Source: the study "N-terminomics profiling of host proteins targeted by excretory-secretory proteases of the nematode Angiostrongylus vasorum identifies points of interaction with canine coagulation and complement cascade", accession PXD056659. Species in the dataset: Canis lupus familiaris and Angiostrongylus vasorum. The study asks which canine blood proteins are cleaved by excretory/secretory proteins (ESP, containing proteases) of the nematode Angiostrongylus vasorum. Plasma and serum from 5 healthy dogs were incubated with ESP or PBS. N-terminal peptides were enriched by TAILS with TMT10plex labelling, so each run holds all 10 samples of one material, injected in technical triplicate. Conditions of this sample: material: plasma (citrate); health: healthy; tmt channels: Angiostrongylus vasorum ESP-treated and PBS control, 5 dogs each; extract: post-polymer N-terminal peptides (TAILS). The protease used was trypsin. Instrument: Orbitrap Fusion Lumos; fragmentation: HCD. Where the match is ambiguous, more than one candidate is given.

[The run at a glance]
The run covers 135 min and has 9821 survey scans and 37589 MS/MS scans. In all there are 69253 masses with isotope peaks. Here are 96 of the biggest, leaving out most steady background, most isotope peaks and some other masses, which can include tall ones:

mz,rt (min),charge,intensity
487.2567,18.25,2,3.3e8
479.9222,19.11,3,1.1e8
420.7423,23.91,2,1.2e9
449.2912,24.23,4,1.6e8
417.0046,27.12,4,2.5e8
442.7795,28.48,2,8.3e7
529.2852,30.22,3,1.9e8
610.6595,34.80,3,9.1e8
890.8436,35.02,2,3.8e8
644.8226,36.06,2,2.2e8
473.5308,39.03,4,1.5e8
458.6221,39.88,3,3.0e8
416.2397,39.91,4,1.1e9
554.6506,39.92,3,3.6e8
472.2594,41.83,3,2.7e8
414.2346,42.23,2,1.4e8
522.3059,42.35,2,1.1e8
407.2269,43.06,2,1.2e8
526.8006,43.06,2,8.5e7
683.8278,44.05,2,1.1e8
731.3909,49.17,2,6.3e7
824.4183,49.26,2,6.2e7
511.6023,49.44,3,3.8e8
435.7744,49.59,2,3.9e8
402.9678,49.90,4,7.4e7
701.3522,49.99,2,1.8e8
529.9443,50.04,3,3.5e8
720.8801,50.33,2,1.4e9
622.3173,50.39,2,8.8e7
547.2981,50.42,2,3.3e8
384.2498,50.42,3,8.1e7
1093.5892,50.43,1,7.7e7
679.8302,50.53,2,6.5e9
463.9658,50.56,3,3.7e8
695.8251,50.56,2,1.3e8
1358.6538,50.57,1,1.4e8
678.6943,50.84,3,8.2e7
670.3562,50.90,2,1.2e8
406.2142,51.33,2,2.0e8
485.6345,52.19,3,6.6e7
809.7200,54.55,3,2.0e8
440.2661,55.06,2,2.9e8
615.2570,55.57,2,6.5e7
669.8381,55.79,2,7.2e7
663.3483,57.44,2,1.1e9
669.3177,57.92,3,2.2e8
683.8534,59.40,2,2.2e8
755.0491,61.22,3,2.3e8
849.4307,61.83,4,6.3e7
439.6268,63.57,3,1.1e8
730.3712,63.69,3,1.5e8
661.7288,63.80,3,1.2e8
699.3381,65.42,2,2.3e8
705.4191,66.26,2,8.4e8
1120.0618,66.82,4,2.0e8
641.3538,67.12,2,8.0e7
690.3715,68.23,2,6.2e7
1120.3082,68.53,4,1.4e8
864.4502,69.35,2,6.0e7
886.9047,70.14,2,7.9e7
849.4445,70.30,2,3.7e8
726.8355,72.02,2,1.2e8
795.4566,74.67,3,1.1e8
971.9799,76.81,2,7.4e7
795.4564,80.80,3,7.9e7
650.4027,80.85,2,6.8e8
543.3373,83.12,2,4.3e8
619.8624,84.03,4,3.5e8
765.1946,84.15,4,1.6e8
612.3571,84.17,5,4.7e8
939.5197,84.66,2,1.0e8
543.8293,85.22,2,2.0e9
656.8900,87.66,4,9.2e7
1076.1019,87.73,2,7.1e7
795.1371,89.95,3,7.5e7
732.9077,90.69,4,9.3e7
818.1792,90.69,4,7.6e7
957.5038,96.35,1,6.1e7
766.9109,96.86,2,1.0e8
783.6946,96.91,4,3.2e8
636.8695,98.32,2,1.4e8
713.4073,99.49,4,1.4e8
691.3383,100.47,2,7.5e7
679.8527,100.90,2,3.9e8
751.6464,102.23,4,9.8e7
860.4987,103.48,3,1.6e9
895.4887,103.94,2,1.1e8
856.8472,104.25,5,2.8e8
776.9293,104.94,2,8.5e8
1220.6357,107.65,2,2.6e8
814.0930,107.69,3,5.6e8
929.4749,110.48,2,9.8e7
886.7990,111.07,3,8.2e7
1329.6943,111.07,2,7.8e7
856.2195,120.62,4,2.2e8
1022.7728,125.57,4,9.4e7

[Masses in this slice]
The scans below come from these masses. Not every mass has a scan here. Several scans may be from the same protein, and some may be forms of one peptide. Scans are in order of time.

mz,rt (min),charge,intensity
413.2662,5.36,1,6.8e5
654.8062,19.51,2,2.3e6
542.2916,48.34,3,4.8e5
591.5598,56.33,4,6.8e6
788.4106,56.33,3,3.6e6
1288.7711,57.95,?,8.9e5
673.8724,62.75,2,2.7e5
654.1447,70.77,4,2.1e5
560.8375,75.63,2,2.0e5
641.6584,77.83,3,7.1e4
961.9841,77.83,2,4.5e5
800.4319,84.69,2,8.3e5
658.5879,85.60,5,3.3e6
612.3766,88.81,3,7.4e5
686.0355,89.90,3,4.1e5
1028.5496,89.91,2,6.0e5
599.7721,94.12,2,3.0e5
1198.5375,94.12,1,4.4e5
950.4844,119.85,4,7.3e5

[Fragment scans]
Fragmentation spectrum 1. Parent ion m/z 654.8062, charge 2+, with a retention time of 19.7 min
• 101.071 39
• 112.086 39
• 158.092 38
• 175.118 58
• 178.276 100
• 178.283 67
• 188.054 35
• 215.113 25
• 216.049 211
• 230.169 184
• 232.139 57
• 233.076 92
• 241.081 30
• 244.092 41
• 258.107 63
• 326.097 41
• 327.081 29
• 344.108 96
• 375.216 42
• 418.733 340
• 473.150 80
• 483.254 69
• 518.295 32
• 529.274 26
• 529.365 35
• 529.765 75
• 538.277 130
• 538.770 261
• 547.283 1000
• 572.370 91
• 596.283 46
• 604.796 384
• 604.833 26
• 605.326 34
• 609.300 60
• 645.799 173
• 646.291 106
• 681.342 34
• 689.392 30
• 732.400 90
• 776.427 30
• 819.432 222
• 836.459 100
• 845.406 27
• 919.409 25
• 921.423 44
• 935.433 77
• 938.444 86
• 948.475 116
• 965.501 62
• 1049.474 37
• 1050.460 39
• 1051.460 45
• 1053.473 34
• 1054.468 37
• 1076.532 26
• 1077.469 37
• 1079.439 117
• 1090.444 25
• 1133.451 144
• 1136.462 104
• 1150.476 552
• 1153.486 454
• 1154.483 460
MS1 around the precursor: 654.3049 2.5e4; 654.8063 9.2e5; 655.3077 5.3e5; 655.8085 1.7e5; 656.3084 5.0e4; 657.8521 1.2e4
Proposed sequence: no confident match

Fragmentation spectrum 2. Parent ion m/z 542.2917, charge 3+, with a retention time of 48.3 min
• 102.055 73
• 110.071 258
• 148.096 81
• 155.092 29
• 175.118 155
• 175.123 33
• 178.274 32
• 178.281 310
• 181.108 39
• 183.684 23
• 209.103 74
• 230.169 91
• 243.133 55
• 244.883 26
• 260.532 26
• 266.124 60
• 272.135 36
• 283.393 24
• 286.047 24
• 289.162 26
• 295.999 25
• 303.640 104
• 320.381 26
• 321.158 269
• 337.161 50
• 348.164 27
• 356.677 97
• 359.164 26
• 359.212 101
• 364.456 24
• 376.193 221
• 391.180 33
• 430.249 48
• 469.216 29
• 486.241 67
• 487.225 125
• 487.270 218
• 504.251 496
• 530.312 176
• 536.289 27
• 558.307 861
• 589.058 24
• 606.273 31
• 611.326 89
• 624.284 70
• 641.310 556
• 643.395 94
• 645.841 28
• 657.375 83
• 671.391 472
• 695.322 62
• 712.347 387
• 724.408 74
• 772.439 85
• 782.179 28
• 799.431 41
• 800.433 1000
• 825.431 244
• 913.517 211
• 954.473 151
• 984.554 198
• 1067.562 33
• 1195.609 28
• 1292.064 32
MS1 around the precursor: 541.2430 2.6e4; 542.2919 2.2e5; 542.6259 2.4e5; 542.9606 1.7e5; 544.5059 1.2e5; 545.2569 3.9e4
Proposed sequence: (+229.16)-EAGALELAHQSNR
Match confidence: 0.99
Source protein: Gastric inhibitory polypeptide (GIP, A0A8C0M5Z4, Canis lupus)
Annotated peaks: {"immonium E": 102.055, "immonium H": 110.071, "y1": 175.118, "internal AH-CO": 181.108, "internal AH": 209.103, "tag ion": 230.169, "internal LE": 243.133, "internal HQ": 266.124, "y2-NH3": 272.135, "y2": 289.162, "y5++": 321.158, "internal AHQ": 337.161, "y6-NH3++": 348.164, "y6++": 356.677, "y3-NH3": 359.164, "b1": 359.212, "y3": 376.193, "b2": 430.249, "y4-H2O": 486.241, "y4-NH3": 487.225, "b3": 487.270, "y4": 504.251, "a4": 530.312, "prec-H2O+++": 536.289, "b4": 558.307, "y5-NH3": 624.284, "y5": 641.310, "a5": 643.395, "b5": 671.391, "y6-NH3": 695.322, "y6": 712.347, "a6": 772.439, "b6": 800.433, "y7": 825.431, "b7": 913.517, "y8": 954.473, "b8": 984.554, "y9": 1067.562, "y11": 1195.609}

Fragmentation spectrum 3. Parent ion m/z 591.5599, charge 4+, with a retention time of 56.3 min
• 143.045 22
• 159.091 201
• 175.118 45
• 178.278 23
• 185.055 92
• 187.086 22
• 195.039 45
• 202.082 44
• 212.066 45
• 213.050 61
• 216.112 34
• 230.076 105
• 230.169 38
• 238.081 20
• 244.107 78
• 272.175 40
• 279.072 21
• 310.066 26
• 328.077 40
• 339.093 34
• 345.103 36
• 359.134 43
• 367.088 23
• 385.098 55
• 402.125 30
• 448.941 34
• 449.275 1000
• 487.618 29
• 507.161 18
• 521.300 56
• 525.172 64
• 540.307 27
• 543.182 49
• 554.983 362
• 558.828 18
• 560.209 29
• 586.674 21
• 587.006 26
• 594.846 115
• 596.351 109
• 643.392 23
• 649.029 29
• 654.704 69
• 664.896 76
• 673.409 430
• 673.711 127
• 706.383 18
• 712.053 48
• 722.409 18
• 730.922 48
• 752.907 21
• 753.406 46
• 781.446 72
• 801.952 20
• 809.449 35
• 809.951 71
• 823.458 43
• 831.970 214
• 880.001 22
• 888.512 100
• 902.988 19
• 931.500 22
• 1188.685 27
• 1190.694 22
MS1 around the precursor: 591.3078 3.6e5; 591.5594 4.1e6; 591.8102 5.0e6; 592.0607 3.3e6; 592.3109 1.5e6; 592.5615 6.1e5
Proposed sequence: DNDGWITTDPK(+229.16)K(+229.16)QC(+57.02)AR
Match confidence: 0.99
Source protein: Fibrinogen beta chain (FGB, A0A8C0SGZ1, Canis lupus)
Annotated peaks: {"immonium W": 159.091, "y1": 175.118, "a2": 202.082, "b2-H2O": 212.066, "b2-NH3": 213.050, "internal GW-CO": 216.112, "b2": 230.076, "tag ion": 230.169, "internal GW": 244.107, "b3-NH3": 328.077, "b3": 345.103, "internal DGW": 359.134, "b4-NH3": 385.098, "b4": 402.125, "y7+++": 449.275, "y8+++": 487.618, "y9+++": 521.300, "y10+++": 554.983, "y12+++": 654.704, "y7-NH3++": 664.896, "y7++": 673.409, "y13+++": 673.711, "y14+++": 712.053, "y8-NH3++": 722.409, "y8++": 730.922, "y9++": 781.446, "y10-NH3++": 823.458, "y10++": 831.970, "y11-NH3++": 880.001, "y11++": 888.512}

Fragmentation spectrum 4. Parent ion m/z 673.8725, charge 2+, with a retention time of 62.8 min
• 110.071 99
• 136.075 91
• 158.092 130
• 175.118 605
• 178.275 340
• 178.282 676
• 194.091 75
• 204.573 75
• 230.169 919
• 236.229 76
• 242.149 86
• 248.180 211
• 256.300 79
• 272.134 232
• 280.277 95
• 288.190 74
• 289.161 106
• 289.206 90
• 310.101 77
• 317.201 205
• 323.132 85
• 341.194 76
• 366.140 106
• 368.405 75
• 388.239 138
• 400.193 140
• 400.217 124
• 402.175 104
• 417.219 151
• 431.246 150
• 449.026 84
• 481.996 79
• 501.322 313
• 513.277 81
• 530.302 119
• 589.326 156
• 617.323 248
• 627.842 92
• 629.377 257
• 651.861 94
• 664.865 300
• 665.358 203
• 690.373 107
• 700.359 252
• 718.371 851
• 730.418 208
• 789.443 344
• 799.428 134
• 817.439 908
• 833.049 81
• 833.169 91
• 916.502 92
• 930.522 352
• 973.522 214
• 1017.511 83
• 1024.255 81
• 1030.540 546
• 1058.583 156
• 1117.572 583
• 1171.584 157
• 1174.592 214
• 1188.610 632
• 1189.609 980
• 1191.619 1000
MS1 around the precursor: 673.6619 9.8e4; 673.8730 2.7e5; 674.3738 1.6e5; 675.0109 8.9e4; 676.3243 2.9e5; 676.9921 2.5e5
Proposed sequence: (+229.16)-SGGWTVIQNR
Match confidence: 0.99
Source protein: Fibrinogen beta chain (FGB, A0A8C0SGZ1, Canis lupus)
Annotated peaks: {"y1-NH3": 158.092, "y1": 175.118, "tag ion": 230.169, "internal IQ": 242.149, "y2-NH3": 272.134, "y2": 289.161, "a1": 289.206, "b1": 317.201, "y3-NH3": 400.193, "internal GGWT": 402.175, "y3": 417.219, "b3": 431.246, "y4-NH3": 513.277, "y4": 530.302, "a4": 589.326, "b4": 617.323, "y5": 629.377, "prec-H2O++": 664.865, "prec-NH3++": 665.358, "a5": 690.373, "b5-H2O": 700.359, "b5": 718.371, "y6": 730.418, "a6": 789.443, "b6-H2O": 799.428, "b6": 817.439, "y7": 916.502, "b7": 930.522, "y8": 973.522, "y9": 1030.540, "b8": 1058.583}

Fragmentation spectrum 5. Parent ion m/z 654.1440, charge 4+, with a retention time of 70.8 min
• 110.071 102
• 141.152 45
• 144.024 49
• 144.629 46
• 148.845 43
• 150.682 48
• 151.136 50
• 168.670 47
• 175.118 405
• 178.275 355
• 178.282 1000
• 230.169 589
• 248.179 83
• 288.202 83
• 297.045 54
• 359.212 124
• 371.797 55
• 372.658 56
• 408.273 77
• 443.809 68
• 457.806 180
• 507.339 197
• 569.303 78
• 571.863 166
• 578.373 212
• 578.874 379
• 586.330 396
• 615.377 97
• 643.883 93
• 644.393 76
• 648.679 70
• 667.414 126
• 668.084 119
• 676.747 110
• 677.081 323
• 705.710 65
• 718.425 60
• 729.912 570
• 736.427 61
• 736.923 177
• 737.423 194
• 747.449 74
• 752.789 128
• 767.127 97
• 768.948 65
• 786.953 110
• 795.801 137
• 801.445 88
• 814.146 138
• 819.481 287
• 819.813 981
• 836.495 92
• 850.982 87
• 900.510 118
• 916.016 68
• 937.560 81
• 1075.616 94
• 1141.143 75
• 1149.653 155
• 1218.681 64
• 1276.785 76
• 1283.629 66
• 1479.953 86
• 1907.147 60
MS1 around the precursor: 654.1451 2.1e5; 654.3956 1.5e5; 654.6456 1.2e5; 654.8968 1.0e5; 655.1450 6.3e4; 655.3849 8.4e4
Proposed sequence: (+229.16)-EVK(+229.16)VVESGGDLVK(+229.16)PGGSLR
Match confidence: 0.75
Annotated peaks: {"y1": 175.118, "tag ion": 230.169, "y2": 288.202, "b1": 359.212, "b3++": 408.273, "b4++": 457.806, "b5++": 507.339, "y6-NH3": 569.303, "b6++": 571.863, "y9++": 578.373, "y6": 586.330, "b7++": 615.377, "b8++": 643.883, "b13+++": 676.747, "b10++": 729.912, "y13++": 736.427}

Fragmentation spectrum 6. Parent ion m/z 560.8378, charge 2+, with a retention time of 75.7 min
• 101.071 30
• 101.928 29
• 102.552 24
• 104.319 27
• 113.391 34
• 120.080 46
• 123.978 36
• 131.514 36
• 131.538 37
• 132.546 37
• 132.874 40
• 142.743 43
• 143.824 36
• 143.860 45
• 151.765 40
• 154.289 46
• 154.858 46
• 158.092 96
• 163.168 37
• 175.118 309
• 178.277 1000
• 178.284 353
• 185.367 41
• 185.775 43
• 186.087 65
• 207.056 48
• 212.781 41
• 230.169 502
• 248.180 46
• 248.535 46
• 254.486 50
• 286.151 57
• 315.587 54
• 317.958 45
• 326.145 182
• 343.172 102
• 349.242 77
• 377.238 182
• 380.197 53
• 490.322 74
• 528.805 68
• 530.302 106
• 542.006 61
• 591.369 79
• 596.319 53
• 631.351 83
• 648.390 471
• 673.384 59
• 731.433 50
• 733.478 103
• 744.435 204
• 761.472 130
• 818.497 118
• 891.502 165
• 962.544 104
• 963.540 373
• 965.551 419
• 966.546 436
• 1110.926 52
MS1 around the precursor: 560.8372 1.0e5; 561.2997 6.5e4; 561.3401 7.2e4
Proposed sequence: (+229.16)-FLTGIGQR
Match confidence: 0.99
Source protein: Beta-defensin 1 (DEFB1, Q30KV2, Canis lupus)
Annotated peaks: {"immonium Q": 101.071, "immonium F": 120.080, "y1-NH3": 158.092, "y1": 175.118, "tag ion": 230.169, "y2-NH3": 286.151, "y3-NH3": 343.172, "a1": 349.242, "b1": 377.238, "b2": 490.322, "y5": 530.302, "b3": 591.369, "y6": 631.351, "b4": 648.390, "a5": 733.478, "y7": 744.435, "b5": 761.472, "b6": 818.497}

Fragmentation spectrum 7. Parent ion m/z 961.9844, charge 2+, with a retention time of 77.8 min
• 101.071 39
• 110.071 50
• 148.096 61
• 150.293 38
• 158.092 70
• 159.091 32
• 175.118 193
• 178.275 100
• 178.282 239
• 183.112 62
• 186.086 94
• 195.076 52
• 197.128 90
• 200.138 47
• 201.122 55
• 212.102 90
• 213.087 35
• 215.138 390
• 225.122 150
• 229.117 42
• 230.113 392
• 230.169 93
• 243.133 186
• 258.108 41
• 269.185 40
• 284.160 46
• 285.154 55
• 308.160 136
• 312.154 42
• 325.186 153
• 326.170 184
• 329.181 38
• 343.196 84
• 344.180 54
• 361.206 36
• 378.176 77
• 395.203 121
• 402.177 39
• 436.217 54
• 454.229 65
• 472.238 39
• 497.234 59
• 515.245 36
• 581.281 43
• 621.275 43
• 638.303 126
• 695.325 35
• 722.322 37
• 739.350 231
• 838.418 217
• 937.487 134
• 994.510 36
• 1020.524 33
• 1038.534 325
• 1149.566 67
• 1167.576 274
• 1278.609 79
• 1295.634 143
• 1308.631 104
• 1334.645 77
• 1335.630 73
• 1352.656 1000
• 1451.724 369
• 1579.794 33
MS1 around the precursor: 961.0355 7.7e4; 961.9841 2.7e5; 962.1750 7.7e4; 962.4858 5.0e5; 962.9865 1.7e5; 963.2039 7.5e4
Proposed sequence: ELTQVGQETVVTGWGYR
Match confidence: 0.99
Source protein: Vitamin K-dependent protein C (PROC, Q28278, Canis lupus)
Annotated peaks: {"immonium Q": 101.071, "y1-NH3": 158.092, "immonium W": 159.091, "y1": 175.118, "internal TV-H2O": 183.112, "internal GQ": 186.086, "internal TV": 201.122, "internal TQ-H2O": 212.102, "a2": 215.138, "b2-H2O": 225.122, "internal TQ": 230.113, "b2": 243.133, "internal QE": 258.108, "internal QVG": 285.154, "internal LTQ-H2O": 325.186, "b3-H2O": 326.170, "internal TQV": 329.181, "internal LTQ": 343.196, "b3": 344.180, "y3-NH3": 378.176, "y3": 395.203, "internal TGWG": 402.177, "b4-H2O": 454.229, "b4": 472.238, "y4": 581.281, "y5-NH3": 621.275, "y5": 638.303, "y6-NH3": 722.322, "y6": 739.350, "y7": 838.418, "y8": 937.487, "y9-H2O": 1020.524, "y9": 1038.534, "y10-H2O": 1149.566, "y10": 1167.576, "y11-NH3": 1278.609, "y11": 1295.634, "y12-H2O": 1334.645, "y12-NH3": 1335.630, "y12": 1352.656, "y13": 1451.724, "y14": 1579.794}

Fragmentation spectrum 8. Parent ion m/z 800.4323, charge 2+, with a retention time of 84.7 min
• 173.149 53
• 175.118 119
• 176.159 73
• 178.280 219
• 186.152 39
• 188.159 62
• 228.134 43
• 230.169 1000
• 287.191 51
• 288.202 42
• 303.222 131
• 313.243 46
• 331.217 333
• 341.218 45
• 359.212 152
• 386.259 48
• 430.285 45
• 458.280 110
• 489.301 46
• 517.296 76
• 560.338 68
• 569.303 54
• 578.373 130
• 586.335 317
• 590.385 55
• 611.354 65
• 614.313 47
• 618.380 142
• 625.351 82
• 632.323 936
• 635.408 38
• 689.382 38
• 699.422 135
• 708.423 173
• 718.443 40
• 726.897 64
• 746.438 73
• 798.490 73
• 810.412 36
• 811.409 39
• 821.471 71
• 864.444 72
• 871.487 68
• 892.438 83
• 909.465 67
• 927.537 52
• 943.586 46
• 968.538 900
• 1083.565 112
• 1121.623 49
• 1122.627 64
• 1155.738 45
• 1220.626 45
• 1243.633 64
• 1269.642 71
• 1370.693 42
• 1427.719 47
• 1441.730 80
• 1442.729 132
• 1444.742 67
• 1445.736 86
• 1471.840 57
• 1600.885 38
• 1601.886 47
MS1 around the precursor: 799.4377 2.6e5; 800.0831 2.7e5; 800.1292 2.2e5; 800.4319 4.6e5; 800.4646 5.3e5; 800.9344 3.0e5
Proposed sequence: (+229.16)-TWDPYK(+229.16)QGF
Match confidence: 0.99
Source protein: Fibrinogen beta chain (FGB, A0A8C0SGZ1, Canis lupus)
Annotated peaks: {"tag ion": 230.169, "a1": 303.222, "b1": 331.217, "a2": 489.301, "b2": 517.296, "b3-H2O": 614.313, "internal PYK(+229.16)": 618.380, "b6++": 625.351, "b3": 632.323, "b7++": 689.382, "y4": 708.423, "internal PYK(+229.16)Q": 746.438, "a5": 864.444, "y5": 871.487, "b5": 892.438, "y6": 968.538, "y7": 1083.565, "y8": 1269.642}

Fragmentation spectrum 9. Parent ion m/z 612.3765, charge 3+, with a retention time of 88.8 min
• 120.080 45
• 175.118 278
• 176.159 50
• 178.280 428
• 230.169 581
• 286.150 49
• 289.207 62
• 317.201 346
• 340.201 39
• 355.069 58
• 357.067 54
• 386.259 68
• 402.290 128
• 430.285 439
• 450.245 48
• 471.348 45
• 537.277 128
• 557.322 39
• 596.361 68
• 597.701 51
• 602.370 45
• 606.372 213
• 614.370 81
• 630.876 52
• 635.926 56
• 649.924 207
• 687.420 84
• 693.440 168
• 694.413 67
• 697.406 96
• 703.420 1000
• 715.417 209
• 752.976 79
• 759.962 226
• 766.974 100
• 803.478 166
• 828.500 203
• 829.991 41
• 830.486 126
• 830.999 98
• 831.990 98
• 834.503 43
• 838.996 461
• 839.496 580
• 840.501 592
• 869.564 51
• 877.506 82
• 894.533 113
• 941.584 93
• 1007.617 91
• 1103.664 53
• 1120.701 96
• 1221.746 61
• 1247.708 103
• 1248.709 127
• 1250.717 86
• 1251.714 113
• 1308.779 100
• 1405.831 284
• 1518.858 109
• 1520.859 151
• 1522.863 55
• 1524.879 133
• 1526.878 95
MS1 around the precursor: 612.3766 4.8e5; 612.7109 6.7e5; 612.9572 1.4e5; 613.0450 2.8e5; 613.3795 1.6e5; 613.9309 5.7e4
Proposed sequence: (+229.16)-SLPSTLIK(+229.16)SFQR
Match confidence: 0.99
Source protein: Ig-like domain-containing protein (A0A8I3NNP1, Canis lupus)
Annotated peaks: {"immonium F": 120.080, "y1": 175.118, "tag ion": 230.169, "y2-NH3": 286.150, "a1": 289.207, "b1": 317.201, "a2": 402.290, "b2": 430.285, "y3": 450.245, "internal IK(+229.16)": 471.348, "y4": 537.277, "b4-H2O": 596.361, "y8-H2O++": 602.370, "prec-H2O+++": 606.372, "b4": 614.370, "b8++": 649.924, "a5": 687.420, "b9++": 693.440, "y10-H2O++": 694.413, "b5-H2O": 697.406, "y10++": 703.420, "b5": 715.417, "y11++": 759.962, "b10++": 766.974, "b6": 828.500, "b11++": 830.999, "internal PSTLIK(+229.16)": 869.564, "y5-NH3": 877.506, "y5": 894.533, "b7": 941.584, "y6": 1007.617, "y7-NH3": 1103.664, "y7": 1120.701, "y8": 1221.746, "y9": 1308.779, "y10": 1405.831}

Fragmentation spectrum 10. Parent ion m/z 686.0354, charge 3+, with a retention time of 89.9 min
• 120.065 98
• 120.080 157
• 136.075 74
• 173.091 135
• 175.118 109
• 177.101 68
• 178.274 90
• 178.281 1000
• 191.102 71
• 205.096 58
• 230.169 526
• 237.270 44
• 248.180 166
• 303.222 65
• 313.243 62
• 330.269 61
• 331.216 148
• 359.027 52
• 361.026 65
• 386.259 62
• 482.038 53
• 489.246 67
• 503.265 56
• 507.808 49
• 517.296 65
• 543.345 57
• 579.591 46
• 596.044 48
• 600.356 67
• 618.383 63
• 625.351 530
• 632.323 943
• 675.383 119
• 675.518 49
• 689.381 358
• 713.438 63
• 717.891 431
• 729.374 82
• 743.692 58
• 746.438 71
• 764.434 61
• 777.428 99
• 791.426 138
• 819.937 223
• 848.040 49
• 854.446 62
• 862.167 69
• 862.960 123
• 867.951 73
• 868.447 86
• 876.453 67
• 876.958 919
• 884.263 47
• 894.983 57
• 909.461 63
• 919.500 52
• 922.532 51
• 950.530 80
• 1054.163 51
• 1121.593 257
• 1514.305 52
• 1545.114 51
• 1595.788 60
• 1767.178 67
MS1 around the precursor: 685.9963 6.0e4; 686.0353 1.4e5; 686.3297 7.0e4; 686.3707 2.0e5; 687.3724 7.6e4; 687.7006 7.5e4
Compared with scan 8, the neutral mass is about 456.23 Da heavier. Shared peaks include that scan's b1, b2, b3, b6++ and b7++.
Proposed sequence: (+229.16)-TWDPYK(+229.16)QGFGNIAT
Match confidence: 0.99
Source protein: Fibrinogen beta chain (FGB, A0A8C0SGZ1, Canis lupus)
Annotated peaks: {"y1": 120.065, "immonium F": 120.080, "immonium Y": 136.075, "y2-H2O": 173.091, "internal GF-CO": 177.101, "y2": 191.102, "internal GF": 205.096, "tag ion": 230.169, "a1": 303.222, "b1": 331.216, "b2": 517.296, "internal K(+229.16)QG": 543.345, "internal PYK(+229.16)": 618.383, "b6++": 625.351, "b3": 632.323, "b7++": 689.381, "b8++": 717.891, "b4": 729.374, "internal PYK(+229.16)Q": 746.438, "b9++": 791.426, "b10++": 819.937, "b11-H2O++": 867.951, "b11-NH3++": 868.447, "b11++": 876.958, "internal PYK(+229.16)QGF": 950.530}

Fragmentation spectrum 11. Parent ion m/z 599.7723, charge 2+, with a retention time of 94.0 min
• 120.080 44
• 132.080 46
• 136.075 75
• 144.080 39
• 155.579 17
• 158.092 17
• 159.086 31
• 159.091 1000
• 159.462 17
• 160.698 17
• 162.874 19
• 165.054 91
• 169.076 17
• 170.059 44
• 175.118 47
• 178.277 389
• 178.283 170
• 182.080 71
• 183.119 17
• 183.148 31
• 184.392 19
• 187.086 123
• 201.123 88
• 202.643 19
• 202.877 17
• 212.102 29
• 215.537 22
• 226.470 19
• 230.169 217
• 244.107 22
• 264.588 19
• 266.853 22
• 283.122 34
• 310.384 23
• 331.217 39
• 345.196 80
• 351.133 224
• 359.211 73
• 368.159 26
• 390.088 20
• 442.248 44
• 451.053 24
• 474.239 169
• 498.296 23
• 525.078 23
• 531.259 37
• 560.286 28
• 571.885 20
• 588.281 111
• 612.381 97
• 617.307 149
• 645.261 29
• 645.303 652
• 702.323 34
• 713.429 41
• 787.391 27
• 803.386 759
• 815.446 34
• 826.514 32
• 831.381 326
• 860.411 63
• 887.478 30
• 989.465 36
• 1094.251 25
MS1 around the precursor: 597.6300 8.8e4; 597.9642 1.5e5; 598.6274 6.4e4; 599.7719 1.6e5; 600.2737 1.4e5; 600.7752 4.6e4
Proposed sequence: (+229.16)-EDGGGWWY
Match confidence: 0.99
Source protein: Fibrinogen beta chain (FGB, A0A8C0SGZ1, Canis lupus)
Annotated peaks: {"immonium Y": 136.075, "immonium W": 159.091, "y1": 182.080, "tag ion": 230.169, "internal GW": 244.107, "a1": 331.217, "b1": 359.211, "y2": 368.159, "b2": 474.239, "b3": 531.259, "a4": 560.286, "b4": 588.281, "a5": 617.307, "b5": 645.303, "a6": 803.386, "b6": 831.381}

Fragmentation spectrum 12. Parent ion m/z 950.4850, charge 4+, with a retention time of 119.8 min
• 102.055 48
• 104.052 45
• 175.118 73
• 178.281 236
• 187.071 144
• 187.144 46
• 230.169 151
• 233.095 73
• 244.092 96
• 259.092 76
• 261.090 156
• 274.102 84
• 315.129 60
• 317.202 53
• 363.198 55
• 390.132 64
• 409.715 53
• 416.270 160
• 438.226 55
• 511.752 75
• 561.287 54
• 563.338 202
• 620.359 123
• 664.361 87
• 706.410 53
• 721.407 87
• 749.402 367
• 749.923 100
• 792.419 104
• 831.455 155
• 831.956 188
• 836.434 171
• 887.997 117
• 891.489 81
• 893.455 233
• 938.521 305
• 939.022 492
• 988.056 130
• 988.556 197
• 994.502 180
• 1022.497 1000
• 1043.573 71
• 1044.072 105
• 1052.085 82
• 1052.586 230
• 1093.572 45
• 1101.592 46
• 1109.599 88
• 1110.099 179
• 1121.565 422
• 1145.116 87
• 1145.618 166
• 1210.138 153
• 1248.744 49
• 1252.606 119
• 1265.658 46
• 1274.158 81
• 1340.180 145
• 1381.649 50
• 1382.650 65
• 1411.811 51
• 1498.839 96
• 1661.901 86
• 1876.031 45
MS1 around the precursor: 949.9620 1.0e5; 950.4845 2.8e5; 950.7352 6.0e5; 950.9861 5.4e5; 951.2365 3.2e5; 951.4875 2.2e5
Proposed sequence: (+229.16)-SVFGESGEVMEEADQVTLYSYK(+229.16)VQSTITSR
Match confidence: 0.99
Source protein: Inter-alpha-trypsin inhibitor heavy chain 2 (ITIH2, A0A8C0LRI0, Canis lupus)
Annotated peaks: {"immonium E": 102.055, "immonium M": 104.052, "y1": 175.118, "internal GE": 187.071, "tag ion": 230.169, "internal ME-CO": 233.095, "internal DQ": 244.092, "internal EE": 259.092, "internal ME": 261.090, "internal GES": 274.102, "internal ADQ": 315.129, "b1": 317.202, "y3": 363.198, "internal MEE": 390.132, "b2": 416.270, "b3": 563.338, "b4": 620.359, "y6": 664.361, "y10++": 706.410, "a5": 721.407, "b5": 749.402, "y11++": 749.923, "y7": 792.419, "y12++": 831.455, "y12++ 13C": 831.956, "b6": 836.434, "y13++": 887.997, "y8": 891.489, "b7": 893.455, "y14++": 938.521, "y14++ 13C": 939.022, "y15++": 988.056, "y15++ 13C": 988.556, "a8": 994.502, "b8": 1022.497, "y16-NH3++": 1043.573, "y16-NH3++ 13C": 1044.072, "y16++": 1052.085, "a9": 1093.572, "y17++": 1109.599, "y17++ 13C": 1110.099, "b9": 1121.565, "y18++": 1145.116, "y18++ 13C": 1145.618, "y9": 1248.744, "b10": 1252.606, "y20++": 1274.158, "b11": 1381.649, "b11 13C": 1382.650, "y10": 1411.811, "y11": 1498.839, "y12": 1661.901, "y14": 1876.031}

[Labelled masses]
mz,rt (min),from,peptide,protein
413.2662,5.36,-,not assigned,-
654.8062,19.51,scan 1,not assigned,-
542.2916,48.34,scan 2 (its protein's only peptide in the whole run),(+229.16)-EAGALELAHQSNR,GIP (rests on one peptide)
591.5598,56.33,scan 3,DNDGWITTDPK(+229.16)K(+229.16)QC(+57.02)AR,FGB
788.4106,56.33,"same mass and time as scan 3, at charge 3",DNDGWITTDPK(+229.16)K(+229.16)QC(+57.02)AR,FGB
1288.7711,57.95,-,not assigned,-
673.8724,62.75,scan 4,(+229.16)-SGGWTVIQNR,FGB
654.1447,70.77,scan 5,(+229.16)-EVK(+229.16)VVESGGDLVK(+229.16)PGGSLR (uncertain),-
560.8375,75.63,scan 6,(+229.16)-FLTGIGQR,DEFB1
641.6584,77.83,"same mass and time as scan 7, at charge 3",ELTQVGQETVVTGWGYR,PROC
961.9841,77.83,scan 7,ELTQVGQETVVTGWGYR,PROC
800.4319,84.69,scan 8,(+229.16)-TWDPYK(+229.16)QGF,FGB
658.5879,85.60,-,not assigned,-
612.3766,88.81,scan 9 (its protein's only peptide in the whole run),(+229.16)-SLPSTLIK(+229.16)SFQR,Ig-like domain-containing protein (A0A8I3NNP1) (rests on one peptide)
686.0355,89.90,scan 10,(+229.16)-TWDPYK(+229.16)QGFGNIAT,FGB
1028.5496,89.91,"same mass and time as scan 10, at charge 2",(+229.16)-TWDPYK(+229.16)QGFGNIAT,FGB
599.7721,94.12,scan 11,(+229.16)-EDGGGWWY,FGB
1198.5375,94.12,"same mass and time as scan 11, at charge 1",(+229.16)-EDGGGWWY,FGB
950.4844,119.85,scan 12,(+229.16)-SVFGESGEVMEEADQVTLYSYK(+229.16)VQSTITSR,ITIH2

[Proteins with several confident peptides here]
- Scans 3, 4, 8, 10 and 11: 5 peptides of Fibrinogen beta chain (FGB, A0A8C0SGZ1, Canis lupus). These scans cover residues 280-289, 299-312 and 415-438 of its 495 residues.